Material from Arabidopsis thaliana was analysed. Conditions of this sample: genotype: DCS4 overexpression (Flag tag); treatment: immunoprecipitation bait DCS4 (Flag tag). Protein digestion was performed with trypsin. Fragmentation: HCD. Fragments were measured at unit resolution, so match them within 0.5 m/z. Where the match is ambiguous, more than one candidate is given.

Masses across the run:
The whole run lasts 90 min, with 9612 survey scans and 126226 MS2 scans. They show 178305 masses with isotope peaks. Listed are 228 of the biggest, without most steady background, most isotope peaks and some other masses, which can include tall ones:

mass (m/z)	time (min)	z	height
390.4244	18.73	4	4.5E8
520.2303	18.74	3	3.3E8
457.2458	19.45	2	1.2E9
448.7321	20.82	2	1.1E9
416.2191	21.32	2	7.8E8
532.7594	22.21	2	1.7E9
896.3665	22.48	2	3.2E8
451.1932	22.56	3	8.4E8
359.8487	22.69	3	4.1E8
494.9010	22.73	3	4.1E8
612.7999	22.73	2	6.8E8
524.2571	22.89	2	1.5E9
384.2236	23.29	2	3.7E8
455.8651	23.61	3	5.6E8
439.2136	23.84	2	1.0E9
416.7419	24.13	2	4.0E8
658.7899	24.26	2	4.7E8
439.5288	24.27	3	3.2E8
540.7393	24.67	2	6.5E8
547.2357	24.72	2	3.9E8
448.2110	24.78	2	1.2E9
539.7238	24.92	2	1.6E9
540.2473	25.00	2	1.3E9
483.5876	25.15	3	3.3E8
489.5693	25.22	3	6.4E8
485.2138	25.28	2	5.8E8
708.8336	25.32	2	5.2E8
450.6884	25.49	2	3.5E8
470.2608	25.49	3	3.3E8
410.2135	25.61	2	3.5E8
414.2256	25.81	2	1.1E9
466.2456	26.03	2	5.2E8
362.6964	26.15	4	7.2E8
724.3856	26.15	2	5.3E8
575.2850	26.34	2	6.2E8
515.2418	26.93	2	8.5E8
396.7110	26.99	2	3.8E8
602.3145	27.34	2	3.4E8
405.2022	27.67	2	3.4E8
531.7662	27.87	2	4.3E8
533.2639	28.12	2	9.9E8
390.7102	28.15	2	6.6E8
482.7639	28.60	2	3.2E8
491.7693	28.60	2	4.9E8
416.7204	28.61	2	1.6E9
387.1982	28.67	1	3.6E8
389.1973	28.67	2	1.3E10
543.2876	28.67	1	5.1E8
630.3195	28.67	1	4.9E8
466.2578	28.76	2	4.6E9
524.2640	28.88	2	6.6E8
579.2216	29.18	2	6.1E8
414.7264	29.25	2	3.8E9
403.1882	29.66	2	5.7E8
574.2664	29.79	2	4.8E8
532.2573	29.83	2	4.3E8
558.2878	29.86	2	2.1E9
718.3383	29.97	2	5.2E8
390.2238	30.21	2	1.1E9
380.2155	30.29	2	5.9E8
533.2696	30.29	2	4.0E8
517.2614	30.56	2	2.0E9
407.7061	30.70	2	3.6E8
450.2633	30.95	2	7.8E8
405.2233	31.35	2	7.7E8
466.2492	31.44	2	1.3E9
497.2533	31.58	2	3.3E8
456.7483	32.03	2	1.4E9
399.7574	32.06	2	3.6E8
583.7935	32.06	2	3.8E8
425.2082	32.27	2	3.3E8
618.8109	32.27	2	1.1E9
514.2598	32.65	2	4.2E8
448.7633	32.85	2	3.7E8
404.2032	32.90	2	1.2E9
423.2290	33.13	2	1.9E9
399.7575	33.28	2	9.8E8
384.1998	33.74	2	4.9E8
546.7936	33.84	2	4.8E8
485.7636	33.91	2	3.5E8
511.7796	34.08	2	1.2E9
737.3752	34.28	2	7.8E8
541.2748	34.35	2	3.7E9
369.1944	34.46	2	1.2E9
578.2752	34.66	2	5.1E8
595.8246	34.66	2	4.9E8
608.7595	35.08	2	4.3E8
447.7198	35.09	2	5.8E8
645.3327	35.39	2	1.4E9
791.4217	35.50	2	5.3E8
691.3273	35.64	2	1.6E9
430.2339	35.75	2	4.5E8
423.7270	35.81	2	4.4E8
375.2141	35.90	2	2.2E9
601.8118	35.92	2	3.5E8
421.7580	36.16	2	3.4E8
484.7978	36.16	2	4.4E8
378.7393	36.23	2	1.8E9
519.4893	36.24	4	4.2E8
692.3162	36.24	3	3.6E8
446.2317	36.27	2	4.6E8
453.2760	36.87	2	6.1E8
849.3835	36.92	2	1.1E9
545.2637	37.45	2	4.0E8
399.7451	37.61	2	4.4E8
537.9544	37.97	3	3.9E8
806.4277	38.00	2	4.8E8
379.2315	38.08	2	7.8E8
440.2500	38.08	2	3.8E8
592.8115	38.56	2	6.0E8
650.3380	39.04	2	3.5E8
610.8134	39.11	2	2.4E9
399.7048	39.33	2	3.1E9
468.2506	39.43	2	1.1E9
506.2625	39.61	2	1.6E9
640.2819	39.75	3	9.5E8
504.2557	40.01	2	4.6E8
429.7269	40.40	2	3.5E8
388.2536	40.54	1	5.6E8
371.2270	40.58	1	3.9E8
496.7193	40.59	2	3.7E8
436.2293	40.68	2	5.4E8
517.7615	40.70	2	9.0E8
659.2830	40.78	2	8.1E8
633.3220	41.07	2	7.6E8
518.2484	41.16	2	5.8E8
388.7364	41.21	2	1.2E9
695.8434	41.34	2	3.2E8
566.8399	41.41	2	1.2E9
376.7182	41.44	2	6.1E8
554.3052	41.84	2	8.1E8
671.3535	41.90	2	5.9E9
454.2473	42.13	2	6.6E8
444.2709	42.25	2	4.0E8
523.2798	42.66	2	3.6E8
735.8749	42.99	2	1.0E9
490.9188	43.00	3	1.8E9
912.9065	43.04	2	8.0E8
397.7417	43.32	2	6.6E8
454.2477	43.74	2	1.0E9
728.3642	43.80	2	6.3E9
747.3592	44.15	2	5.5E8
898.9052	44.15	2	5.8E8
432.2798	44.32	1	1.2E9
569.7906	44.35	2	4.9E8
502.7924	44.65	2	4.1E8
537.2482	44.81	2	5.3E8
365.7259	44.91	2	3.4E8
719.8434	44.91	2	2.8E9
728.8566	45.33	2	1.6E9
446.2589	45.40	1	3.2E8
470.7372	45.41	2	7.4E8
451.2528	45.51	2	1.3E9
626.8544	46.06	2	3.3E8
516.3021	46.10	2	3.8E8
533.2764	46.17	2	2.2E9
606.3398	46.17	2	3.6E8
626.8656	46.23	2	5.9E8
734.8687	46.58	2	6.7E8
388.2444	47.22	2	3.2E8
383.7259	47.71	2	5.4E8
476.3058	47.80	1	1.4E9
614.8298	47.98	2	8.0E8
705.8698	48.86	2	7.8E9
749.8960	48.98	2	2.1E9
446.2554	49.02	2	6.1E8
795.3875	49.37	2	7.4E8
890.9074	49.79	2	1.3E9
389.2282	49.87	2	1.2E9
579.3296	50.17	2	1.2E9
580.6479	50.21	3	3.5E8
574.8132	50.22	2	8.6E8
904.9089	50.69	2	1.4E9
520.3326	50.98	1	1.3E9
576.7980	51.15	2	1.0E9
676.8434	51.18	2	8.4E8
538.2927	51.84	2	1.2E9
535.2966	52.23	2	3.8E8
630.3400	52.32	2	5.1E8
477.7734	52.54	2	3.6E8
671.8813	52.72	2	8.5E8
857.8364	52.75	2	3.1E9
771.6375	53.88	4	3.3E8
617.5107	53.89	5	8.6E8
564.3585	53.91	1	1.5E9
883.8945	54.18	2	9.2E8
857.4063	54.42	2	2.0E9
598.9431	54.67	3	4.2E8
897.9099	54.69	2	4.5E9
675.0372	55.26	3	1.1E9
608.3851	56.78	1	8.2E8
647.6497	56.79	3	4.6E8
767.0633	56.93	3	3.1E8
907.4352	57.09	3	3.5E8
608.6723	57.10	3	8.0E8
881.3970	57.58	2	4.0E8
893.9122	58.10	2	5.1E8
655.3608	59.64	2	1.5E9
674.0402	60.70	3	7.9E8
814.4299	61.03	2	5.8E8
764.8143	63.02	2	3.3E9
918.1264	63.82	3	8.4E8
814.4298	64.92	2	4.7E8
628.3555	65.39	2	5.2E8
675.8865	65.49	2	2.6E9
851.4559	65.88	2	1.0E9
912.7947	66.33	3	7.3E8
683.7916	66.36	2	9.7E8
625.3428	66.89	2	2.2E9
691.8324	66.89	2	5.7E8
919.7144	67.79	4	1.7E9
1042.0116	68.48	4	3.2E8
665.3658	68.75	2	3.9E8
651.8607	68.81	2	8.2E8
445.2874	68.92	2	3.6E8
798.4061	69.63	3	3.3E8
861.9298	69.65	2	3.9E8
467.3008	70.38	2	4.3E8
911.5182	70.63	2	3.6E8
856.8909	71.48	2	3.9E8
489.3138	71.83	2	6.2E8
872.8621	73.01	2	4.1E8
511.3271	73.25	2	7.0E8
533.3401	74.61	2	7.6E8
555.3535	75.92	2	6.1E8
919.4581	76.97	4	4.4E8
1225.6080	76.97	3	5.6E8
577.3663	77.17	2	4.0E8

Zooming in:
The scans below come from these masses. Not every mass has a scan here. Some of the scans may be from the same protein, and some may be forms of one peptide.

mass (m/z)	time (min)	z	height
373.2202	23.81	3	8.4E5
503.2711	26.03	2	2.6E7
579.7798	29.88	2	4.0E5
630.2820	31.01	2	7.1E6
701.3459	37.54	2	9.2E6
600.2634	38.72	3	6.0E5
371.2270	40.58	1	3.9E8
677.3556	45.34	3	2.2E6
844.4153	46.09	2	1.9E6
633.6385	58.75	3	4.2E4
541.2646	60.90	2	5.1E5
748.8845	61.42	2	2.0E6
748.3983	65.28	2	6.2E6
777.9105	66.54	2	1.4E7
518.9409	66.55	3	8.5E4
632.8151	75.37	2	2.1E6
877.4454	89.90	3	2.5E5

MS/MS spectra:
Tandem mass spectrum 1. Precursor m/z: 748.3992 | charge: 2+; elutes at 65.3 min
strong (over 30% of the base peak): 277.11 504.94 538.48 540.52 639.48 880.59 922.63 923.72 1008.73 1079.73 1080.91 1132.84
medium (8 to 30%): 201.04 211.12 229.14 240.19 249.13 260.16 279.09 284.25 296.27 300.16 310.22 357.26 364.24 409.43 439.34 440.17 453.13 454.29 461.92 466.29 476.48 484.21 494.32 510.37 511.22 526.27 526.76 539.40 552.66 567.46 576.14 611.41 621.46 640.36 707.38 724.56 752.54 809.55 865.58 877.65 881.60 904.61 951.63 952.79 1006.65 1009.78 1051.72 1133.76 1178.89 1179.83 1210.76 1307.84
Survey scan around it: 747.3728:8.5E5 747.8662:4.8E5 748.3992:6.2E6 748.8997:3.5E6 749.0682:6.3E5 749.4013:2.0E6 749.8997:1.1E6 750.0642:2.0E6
Fragment matches: b5 526.27, b6 +L 639.48, b7 +L 752.54, b8 +G 809.55, b9 +A 880.59, b10 +A 951.63, b10²⁺ 476.48, b11 +G 1008.73, b11²⁺ 504.94, b12 +A 1079.73, b12²⁺ 540.52, b13 +V 1178.89, b14 +E 1307.84, b6-H2O 621.46, a6 611.41, a7 724.56, a12 1051.72, b6 13C 640.36, b9 13C 881.60, b10 13C 952.79, b11 13C 1009.78, b12 13C 1080.91, b13 13C 1179.83
Proposed peptide: SMIGHLLGAAGAVEAV
Probability: 0.99

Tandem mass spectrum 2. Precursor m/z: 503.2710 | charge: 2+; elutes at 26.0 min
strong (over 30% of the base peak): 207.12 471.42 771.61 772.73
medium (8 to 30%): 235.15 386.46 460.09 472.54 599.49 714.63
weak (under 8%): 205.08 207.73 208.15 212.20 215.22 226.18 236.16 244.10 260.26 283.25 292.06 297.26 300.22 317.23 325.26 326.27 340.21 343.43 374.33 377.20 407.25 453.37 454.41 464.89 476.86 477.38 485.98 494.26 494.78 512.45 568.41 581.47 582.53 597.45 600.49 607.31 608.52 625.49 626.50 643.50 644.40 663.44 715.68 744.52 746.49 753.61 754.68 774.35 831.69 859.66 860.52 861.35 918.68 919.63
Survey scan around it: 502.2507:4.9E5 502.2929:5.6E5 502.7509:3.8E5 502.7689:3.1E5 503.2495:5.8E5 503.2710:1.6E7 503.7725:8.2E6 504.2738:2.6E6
Fragment matches: y2 +LK 260.26, y5 +PGG 471.42, y6 +K 599.49, y7 +D 714.63, y8 +G 771.61, y8²⁺ 386.46, y9 +F 918.68, y9²⁺ 460.09, b2 +SF 235.15, b4 +GD 407.25, b8 746.49, b9 +L 859.66, y5-H2O 453.37, y8-H2O 753.61, a2 207.12, y5 13C 472.54, y6 13C 600.49, y7 13C 715.68, y8 13C 772.73, b9 13C 860.52, y9 13C 919.63
Proposed peptide: SFGDKPGGLK
Probability: 0.99

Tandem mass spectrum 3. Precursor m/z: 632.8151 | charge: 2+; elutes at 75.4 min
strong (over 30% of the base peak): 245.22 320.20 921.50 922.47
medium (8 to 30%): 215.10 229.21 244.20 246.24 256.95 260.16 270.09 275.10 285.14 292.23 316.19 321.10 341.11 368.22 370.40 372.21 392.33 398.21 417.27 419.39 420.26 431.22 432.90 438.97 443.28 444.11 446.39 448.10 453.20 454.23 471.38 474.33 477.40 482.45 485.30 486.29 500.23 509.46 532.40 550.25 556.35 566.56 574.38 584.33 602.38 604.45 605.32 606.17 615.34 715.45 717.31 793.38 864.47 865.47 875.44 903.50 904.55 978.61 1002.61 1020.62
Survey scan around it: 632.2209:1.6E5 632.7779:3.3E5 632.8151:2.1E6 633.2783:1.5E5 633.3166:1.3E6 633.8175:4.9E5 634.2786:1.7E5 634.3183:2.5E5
Fragment matches: y2 +LL 245.22, y8 715.45, b3 +DGF 320.20, b4 +V 419.39, b5 +M 550.25, b8 +GEG 793.38, b9 +A 864.47, b10 +G 921.50, b11 +V 1020.62, b5-H2O 532.40, b10-H2O 903.50, b11-H2O 1002.61, a3 292.23
Proposed peptide: DGFVMGEGAGVLL
Probability: 0.98

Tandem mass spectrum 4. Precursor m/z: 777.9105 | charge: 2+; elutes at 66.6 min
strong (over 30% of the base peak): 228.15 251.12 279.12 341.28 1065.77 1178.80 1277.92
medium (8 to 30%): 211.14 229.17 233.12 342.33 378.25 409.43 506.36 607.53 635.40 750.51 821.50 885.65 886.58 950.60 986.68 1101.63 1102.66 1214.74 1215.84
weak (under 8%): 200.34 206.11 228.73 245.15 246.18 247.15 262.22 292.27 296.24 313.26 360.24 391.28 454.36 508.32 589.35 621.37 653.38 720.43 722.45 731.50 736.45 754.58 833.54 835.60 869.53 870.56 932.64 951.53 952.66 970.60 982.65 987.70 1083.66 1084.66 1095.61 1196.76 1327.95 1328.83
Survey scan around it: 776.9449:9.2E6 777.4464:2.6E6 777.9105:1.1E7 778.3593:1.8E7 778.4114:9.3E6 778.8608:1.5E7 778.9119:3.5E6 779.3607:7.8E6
Fragment matches: y2 +TL 233.12, y6 731.50, y8 +PG 885.65, y9 +T 986.68, y10 +D 1101.63, y11 +I 1214.74, y12 +I 1327.95, b2 +IN 228.15, b3 +I 341.28, b4 +I 454.36, y10-H2O 1083.66, y11-H2O 1196.76, b2-NH3 211.14, b6-NH3 653.38, b7-NH3 750.51, a2 200.34, a3 313.26, y8 13C 886.58, y9 13C 987.70, y10 13C 1102.66, y11 13C 1215.84, y12 13C 1328.83
Proposed peptide: INIIDTPGHVDFTL
Probability: 0.99

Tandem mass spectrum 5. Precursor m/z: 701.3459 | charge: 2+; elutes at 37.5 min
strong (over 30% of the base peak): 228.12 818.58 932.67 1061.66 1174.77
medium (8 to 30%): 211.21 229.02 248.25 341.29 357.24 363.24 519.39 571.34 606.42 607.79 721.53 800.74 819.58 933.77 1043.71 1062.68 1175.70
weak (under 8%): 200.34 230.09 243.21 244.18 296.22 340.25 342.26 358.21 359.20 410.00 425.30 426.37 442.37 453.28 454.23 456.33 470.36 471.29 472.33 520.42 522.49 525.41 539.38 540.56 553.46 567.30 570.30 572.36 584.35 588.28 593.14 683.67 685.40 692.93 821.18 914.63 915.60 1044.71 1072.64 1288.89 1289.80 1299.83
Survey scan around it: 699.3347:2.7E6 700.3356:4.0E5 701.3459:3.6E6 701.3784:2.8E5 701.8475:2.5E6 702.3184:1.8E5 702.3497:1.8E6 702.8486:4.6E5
Fragment matches: y2 +TK 248.25, y3 +D 363.24, y5 +GV 519.39, y6 +S 606.42, y7 +D 721.53, y8 +P 818.58, y8²⁺ 410.00, y9 +N 932.67, y10 +E 1061.66, y11 +L 1174.77, y12 +N 1288.89, b2 +IN 228.12, b3 +L 341.29, b4 +E 470.36, b5 +N 584.35, y9-H2O 914.63, y9-NH3 915.60, y10-H2O 1043.71, b2-NH3 211.21, b4-NH3 453.28, b5-NH3 567.30, a2 200.34, a4 442.37, y5 13C 520.42, y8 13C 819.58, y9 13C 933.77, y10-H2O 13C 1044.71, y10 13C 1062.68, y11 13C 1175.70, y12 13C 1289.80
Proposed peptide: INLENPDSGVDTK
Probability: 0.99

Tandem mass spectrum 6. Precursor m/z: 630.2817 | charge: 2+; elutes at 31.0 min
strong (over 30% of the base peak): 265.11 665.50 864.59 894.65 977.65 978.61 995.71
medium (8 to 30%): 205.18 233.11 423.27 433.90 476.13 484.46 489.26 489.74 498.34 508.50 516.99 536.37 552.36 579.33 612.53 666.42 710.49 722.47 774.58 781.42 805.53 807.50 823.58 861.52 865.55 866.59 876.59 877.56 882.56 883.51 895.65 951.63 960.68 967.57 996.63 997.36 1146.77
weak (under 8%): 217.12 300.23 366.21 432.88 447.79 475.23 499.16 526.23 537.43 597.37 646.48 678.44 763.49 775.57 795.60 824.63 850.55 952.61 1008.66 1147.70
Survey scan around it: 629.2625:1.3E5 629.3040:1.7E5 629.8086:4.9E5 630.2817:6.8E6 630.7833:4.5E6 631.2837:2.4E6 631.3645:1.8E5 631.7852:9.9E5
Fragment matches: y2 +MD 265.11, y3 +T 366.21, y8 861.52, y9 +V 960.68, y11 +GE 1146.77, b3 +IGE 300.23, b5 +VH 536.37, b6 +E 665.50, b7 +G 722.47, b8 +T 823.58, b9 +A 894.65, b10 +T 995.71, b8-H2O 805.53, b9-H2O 876.59, b10-H2O 977.65, a5 508.50, a8 795.60, b5 13C 537.43, b6 13C 666.42, b8 13C 824.63, b9-H2O 13C 877.56, b9 13C 895.65, b10-H2O 13C 978.61, b10 13C 996.63, y11 13C 1147.70
Proposed peptide: IGEVHEGTATMD
Probability: 0.99

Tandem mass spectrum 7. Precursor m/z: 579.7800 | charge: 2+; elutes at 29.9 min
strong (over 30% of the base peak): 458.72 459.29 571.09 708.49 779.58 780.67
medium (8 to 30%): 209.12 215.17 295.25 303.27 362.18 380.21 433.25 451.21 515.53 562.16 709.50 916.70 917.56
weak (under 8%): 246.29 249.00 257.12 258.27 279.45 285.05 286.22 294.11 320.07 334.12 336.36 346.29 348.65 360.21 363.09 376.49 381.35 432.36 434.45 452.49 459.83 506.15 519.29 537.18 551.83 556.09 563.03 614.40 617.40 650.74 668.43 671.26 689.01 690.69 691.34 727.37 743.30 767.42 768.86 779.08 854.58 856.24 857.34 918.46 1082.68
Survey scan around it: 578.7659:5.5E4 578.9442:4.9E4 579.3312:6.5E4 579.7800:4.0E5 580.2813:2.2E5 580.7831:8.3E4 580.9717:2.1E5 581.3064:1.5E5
Fragment matches: y2 +AR 246.29, y3 +G 303.27, y4 +E 432.36, y6 +EF 708.49, y7 +A 779.58, y8 +H 916.70, y8²⁺ 458.72, y9²⁺ +I 515.53, b3 +EIH 380.21, b4 +A 451.21, b6 +EF 727.37, y3-NH3 286.22, y6-NH3 691.34, b3-H2O 362.18, b4-H2O 433.25, a2 215.17, precursor-H2O²⁺ 571.09, b3-H2O 13C 363.09, b3 13C 381.35, b4-H2O 13C 434.45, y7 13C 780.67, y8 13C 917.56
Proposed peptide: EIHAEFEGAR
Probability: 0.99

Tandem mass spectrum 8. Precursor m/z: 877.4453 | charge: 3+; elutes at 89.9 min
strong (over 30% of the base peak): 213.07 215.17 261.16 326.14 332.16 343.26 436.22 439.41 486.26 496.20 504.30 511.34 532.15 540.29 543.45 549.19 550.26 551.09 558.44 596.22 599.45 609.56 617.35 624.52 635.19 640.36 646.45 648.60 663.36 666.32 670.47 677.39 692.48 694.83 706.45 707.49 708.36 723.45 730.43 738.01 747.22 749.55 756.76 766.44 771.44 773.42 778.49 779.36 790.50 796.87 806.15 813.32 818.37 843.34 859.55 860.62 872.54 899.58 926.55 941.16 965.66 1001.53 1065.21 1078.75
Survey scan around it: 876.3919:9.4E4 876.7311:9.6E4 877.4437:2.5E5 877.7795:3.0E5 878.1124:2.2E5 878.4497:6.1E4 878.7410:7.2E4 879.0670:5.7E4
Fragment matches: y2 +LE 261.16, y6 723.45, y8 +EL 965.66, y9 +L 1078.75, b5 543.45, b8 +VQE 899.58
Proposed peptide: IVDQSVQEYLTEFLELHPDILE
Probability: 0.80

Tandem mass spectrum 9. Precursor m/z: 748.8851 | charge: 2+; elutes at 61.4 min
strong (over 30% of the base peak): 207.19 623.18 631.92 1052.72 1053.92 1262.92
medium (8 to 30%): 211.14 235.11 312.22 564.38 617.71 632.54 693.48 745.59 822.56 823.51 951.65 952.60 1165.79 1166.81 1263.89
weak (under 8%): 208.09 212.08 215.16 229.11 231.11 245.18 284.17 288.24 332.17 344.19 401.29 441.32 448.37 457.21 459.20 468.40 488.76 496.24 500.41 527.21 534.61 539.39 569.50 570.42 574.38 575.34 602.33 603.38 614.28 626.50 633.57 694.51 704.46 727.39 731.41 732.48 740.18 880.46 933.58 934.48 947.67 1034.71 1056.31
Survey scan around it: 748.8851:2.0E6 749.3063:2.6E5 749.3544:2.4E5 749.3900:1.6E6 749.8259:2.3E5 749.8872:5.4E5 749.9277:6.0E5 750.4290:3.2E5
Fragment matches: y2 +LR 288.24, y3 +I 401.29, y4 +Y 564.38, y5 +E 693.48, y6 +E 822.56, y7 +E 951.65, y8 +T 1052.72, y9 +L 1165.79, y10 +P 1262.92, y10²⁺ 631.92, b2 +SF 235.11, b3 +P 332.17, y7-NH3 934.48, y8-H2O 1034.71, y10-H2O²⁺ 623.18, a2 207.19, precursor-H2O²⁺ 740.18, y5 13C 694.51, y6 13C 823.51, y7 13C 952.60, y8 13C 1053.92, y9 13C 1166.81, y10 13C 1263.89
Proposed peptide: SFPLTEEEYILR
Probability: 0.99

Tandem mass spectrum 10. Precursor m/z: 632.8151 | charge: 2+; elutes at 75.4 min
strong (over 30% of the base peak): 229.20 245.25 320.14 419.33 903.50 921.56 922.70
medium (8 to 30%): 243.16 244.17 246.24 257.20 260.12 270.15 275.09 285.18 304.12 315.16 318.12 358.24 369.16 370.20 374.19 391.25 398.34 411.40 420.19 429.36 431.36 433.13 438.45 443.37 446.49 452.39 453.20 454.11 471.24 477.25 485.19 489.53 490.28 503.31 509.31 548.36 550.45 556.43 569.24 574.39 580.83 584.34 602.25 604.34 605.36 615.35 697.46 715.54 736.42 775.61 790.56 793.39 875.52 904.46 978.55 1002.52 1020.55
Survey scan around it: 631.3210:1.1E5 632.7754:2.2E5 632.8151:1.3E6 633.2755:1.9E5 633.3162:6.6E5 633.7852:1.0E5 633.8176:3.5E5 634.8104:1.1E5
The same precursor as scan 3 and at about the same time. Recurring here: that scan's b3, b4, b5, b8, b10, b11, y2 and y8.
Fragment matches: y2 +LL 245.25, y8 715.54, b3 +DGF 320.14, b4 +V 419.33, b5 +M 550.45, b7 +GE 736.42, b8 +G 793.39, b10 +AG 921.56, b11 +V 1020.55, y8-H2O 697.46, b10-H2O 903.50, b11-H2O 1002.52, a4 391.25, b10-H2O 13C 904.46, b10 13C 922.70
Proposed peptide: DGFVMGEGAGVLL
Probability: 0.99

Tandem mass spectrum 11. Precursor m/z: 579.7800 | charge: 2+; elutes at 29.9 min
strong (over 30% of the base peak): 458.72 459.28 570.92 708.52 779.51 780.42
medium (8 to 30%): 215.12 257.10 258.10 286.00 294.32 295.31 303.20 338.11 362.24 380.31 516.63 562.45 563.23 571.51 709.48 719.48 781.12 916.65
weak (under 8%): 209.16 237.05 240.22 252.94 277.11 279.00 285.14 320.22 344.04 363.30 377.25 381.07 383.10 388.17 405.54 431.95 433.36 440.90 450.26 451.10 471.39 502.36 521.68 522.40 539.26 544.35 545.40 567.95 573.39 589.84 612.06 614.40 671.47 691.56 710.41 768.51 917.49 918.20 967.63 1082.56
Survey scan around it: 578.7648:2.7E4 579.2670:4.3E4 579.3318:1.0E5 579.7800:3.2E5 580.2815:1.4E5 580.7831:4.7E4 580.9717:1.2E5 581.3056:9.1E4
The same precursor as scan 7 and at about the same time. Recurring here: scan 7's b3, y3, y6, y7, y8 and y8²⁺.
Fragment matches: y3 +GAR 303.20, y6 +EFE 708.52, y7 +A 779.51, y8 +H 916.65, y8²⁺ 458.72, b3 +EIH 380.31, b3-H2O 362.24, b4-H2O 433.36, a2 215.12, b5-H2O or y5-NH3 562.45, precursor-H2O²⁺ 570.92, y7 13C 780.42, y8 13C 917.49
Proposed peptide: EIHAEFEGAR
Probability: 0.98

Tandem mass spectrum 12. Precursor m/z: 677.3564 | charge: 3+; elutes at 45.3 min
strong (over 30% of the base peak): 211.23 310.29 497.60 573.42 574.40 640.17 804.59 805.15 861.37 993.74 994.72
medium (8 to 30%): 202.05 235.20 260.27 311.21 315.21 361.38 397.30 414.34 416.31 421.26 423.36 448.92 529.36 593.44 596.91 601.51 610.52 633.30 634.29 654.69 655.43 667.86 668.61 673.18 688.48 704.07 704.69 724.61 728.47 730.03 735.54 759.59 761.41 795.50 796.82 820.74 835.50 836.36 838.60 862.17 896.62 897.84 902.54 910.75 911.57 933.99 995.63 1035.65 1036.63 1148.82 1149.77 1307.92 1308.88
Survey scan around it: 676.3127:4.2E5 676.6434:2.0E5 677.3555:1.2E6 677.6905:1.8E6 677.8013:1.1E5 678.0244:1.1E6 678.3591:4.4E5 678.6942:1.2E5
Fragment matches: y2 +IK 260.27, y3 +T 361.38, y5 +PD 573.42, y6 +D 688.48, y7 +A 759.59, y8 +H 896.62, y8²⁺ 448.92, y9 +P 993.74, y9²⁺ 497.60, y11²⁺ +AQ 596.91, y12²⁺ +D 654.69, y13²⁺ +V 704.07, y15²⁺ +SN 804.59, y16²⁺ +I 861.37, y17²⁺ +V 910.75, b2 +IP 211.23, b3 +V 310.29, b4 +I 423.36, b8 838.60, b16²⁺ 835.50, y15-H2O²⁺ 795.50, y5 13C 574.40, y9 13C 994.72
Proposed peptide: IPVISNVDAQPHADPDTIK
Probability: 0.99

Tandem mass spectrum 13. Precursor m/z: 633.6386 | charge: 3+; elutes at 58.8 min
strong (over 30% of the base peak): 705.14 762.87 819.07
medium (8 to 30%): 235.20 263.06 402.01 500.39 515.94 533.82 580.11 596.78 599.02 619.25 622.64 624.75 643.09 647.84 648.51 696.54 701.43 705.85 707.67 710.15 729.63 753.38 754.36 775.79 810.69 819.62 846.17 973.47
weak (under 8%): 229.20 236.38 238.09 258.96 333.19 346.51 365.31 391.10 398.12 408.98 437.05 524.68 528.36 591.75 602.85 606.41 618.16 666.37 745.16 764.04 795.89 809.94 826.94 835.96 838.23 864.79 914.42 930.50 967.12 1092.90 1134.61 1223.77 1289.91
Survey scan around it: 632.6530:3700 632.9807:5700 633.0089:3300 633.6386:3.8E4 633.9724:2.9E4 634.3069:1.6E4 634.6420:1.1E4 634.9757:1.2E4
Fragment matches: no ion series assigned
Proposed peptide: unidentified

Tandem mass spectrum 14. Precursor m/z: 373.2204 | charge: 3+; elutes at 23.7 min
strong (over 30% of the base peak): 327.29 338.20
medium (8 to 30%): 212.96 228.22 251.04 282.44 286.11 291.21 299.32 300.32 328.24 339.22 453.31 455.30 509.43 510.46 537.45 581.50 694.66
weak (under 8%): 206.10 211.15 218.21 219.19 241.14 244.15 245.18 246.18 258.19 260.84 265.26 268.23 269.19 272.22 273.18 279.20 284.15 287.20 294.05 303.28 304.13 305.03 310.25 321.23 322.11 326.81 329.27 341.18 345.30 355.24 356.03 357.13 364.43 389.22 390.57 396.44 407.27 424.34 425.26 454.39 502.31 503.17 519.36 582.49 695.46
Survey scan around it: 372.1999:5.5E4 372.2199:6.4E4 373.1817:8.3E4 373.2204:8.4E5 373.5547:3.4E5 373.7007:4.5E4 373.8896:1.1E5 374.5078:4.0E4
Fragment matches: y2 +YR 338.20, y3 +D 453.31, y4 +K 581.50, y4²⁺ 291.21, b2 +RA 228.22, b3 +V 327.29, b4 +P 424.34, b4²⁺ 212.96, b5 +L 537.45, y4-H2O²⁺ 282.44, a3 299.32, y3 13C 454.39, y4 13C 582.49
Proposed peptide: RAVPLKDYR
Probability: 0.99

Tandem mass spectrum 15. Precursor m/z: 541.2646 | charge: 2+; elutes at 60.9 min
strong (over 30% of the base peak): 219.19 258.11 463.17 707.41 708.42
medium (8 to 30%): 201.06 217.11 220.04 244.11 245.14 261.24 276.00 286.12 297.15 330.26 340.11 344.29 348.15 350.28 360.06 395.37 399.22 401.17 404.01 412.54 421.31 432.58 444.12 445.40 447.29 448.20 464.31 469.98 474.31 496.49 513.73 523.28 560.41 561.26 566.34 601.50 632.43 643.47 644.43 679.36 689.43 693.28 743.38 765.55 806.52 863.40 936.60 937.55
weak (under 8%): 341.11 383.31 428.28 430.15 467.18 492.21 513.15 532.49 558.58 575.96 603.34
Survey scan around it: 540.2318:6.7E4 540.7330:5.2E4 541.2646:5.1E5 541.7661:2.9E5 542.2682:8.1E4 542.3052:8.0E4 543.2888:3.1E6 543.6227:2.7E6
Fragment matches: y2 +SL 219.19, b2 +IM[Oxidation] 261.24, b3 +S 348.15, b4 +D 463.17, b5 +P 560.41, b6 +F 707.41, b7 +V 806.52, b8 +G 863.40, b3-H2O 330.26, b6-H2O 689.43, precursor-H2O²⁺ 532.49, b4 13C 464.31, b6 13C 708.42
Proposed peptide: IM[Oxidation]SDPFVGSL
Probability: 0.99

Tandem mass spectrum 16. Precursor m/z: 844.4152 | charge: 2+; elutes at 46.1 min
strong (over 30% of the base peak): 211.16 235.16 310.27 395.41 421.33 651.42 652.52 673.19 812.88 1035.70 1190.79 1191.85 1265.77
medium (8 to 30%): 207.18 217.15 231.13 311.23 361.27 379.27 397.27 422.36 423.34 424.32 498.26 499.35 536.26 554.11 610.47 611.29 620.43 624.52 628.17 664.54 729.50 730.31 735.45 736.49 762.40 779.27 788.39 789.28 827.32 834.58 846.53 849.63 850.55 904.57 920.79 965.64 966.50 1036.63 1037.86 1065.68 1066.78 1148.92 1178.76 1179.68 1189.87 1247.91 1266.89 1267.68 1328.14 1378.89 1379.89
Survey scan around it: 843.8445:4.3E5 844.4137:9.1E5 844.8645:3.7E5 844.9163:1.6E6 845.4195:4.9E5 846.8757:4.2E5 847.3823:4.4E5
Against scan 12, the neutral mass is about 342.23 Da lighter. The peaks in common include that scan's b2 and b3. Moved by the same mass: scan 12's y5 to 231.13 (y2 here), y8 to 554.11 (y5 here), y9 to 651.42 (y6 here).
Fragment matches: y2 +PD 231.13, y5 +HAD 554.11, y6 +P 651.42, y9 +DAQ 965.64, y11 +NV 1178.76, y12 +S 1265.77, y13 +I 1378.89, b2 +IP 211.16, b3 +V 310.27, b6 +ISN 624.52, y5-H2O 536.26, y7-NH3 762.40, a4 395.41, y6 13C 652.52, y12 13C 1266.89, y13 13C 1379.89
Proposed peptide: IPVISNVDAQPHADPD
Probability: 0.99

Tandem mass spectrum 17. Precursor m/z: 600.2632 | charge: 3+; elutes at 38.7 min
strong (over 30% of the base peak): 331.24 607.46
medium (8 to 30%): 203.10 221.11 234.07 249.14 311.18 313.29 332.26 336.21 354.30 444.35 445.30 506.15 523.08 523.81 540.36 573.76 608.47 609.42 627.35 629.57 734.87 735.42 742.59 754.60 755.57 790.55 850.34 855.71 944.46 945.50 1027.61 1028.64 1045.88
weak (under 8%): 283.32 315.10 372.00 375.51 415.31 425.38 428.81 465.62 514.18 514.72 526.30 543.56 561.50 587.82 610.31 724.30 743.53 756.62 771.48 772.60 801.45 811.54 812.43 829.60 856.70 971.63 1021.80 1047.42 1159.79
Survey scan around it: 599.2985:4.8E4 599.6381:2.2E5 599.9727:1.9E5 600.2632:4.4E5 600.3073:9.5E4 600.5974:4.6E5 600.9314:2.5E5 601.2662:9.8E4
Fragment matches: y2 +SK 234.07, y3 +P 331.24, y4 +I 444.35, y5 +Y 607.46, y6 +F 754.60, y7 +T 855.71, b3 +SEH 354.30, b4 +A 425.38, b5 +D 540.36, b6 +S 627.35, b7 +D 742.59, b7²⁺ 372.00, b8 +S 829.60, b8²⁺ 415.31, b9 +D 944.46, b13²⁺ 734.87, y3-H2O 313.29, b3-H2O 336.21, b7-H2O 724.30, b11-H2O²⁺ 587.82, y4 13C 445.30, y5 13C 608.47, b7 13C 743.53
Proposed peptide: SEHADSDSDTFYIPSK
Probability: 0.99

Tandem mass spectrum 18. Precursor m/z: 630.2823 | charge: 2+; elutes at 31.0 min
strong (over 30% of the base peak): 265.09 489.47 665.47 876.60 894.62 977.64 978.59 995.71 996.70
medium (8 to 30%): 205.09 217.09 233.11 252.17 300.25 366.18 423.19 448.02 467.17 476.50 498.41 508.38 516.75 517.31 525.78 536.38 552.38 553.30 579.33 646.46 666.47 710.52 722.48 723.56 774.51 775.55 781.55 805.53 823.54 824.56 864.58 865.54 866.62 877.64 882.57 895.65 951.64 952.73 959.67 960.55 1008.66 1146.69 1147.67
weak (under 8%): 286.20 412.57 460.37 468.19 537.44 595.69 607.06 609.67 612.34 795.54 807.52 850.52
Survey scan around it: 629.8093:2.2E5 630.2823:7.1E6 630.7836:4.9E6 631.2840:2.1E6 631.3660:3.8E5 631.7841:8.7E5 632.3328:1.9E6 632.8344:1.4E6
Same precursor as scan 6 and at about the same time. Shared peaks include scan 6's b7, b8, b9, b10, y2, y3, y9 and y11.
Fragment matches: y2 +MD 265.09, y3 +T 366.18, y9 960.55, y11 +GE 1146.69, b3 +IGE 300.25, b5 +VH 536.38, b6 +E 665.47, b7 +G 722.48, b8 +T 823.54, b8²⁺ 412.57, b9 +A 894.62, b9²⁺ 448.02, b10 +T 995.71, b8-H2O 805.53, b9-H2O 876.60, b10-H2O 977.64, a5 508.38, a8 795.54, b5 13C 537.44, b6 13C 666.47, b8 13C 824.56, b9-H2O 13C 877.64, b9 13C 895.65, b10-H2O 13C 978.59, b10 13C 996.70, y11 13C 1147.67
Proposed peptide: IGEVHEGTATMD
Probability: 0.99

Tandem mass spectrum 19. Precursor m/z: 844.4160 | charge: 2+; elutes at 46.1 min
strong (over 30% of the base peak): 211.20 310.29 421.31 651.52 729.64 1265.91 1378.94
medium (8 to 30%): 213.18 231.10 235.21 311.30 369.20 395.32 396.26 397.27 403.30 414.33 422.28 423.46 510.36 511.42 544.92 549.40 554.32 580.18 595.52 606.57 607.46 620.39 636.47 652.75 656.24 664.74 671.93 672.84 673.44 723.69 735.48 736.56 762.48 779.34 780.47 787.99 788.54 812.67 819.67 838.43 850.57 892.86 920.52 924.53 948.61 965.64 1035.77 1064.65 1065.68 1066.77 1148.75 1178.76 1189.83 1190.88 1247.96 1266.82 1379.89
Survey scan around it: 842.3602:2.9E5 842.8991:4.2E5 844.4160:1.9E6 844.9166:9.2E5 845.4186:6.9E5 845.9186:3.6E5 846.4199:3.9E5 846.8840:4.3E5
Same precursor as scan 16 and at about the same time. The peaks in common include that scan's b3, y2, y5, y6, y9, y11, y12 and y13.
Fragment matches: y2 +PD 231.10, y5 +HAD 554.32, y6 +P 651.52, y8 +AQ 850.57, y9 +D 965.64, y10 +V 1064.65, y11 +N 1178.76, y12 +S 1265.91, y13 +I 1378.94, b2 +IP 211.20, b3 +V 310.29, b4 +I 423.46, b5 +S 510.36, b7 +NV 723.69, b14²⁺ 729.64, y2-H2O 213.18, y7-NH3 762.48, y9-NH3 948.61, b6-H2O 606.57, y7 or y15-H2O²⁺ 779.34, y12 13C 1266.82, y13 13C 1379.89
Proposed peptide: IPVISNVDAQPHADPD
Probability: 0.99

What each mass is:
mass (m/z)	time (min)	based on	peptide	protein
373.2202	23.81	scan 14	RAVPLKDYR	CPEFG
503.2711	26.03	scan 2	SFGDKPGGLK	CPEFG
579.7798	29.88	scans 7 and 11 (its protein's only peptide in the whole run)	EIHAEFEGAR	tRNA (guanine(46)-N(7))-methyltransferase (A0A178URH0) (rests on one peptide)
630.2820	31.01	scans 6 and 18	IGEVHEGTATMD	CPEFG
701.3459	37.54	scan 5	INLENPDSGVDTK	KAS2
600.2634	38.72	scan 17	SEHADSDSDTFYIPSK	ACA8
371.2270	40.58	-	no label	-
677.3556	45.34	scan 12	IPVISNVDAQPHADPDTIK	EMBRYO DEFECTIVE 3147 (Q8RU07)
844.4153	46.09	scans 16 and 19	IPVISNVDAQPHADPD	EMBRYO DEFECTIVE 3147 (Q8RU07)
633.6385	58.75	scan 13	no label	-
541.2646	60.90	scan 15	IM[Oxidation]SDPFVGSL	CPEFG
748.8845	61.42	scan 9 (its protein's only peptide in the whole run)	SFPLTEEEYILR	Uncharacterized protein (Q9LT18) (rests on one peptide)
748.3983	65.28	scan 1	SMIGHLLGAAGAVEAV	KAS2
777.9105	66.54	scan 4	INIIDTPGHVDFTL	CPEFG
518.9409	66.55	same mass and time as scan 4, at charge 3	INIIDTPGHVDFTL	CPEFG
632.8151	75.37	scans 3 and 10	DGFVMGEGAGVLL	KAS2
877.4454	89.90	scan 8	IVDQSVQEYLTEFLELHPDILE (uncertain)	GYRBM, if the peptide is right

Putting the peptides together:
- Scans 1, 3, 5 and 10: 3 peptides of 3-oxoacyl-[acyl-carrier-protein] synthase II, chloroplastic (KAS2, Q9C9P4). These scans cover residues 356-368, 464-479 and 494-506 of its 541 residues.
- Scans 2, 4, 6, 14, 15 and 18: 5 peptides of Elongation factor G, chloroplastic (CPEFG, Q9SI75). These scans cover residues 89-97, 126-137, 163-176, 403-412 and 719-728 of its 783 residues.
- Scans 12, 16 and 19: 2 peptides of EMBRYO DEFECTIVE 3147 (EMB3147, Q8RU07). These scans cover residues 320-338 of its 393 residues.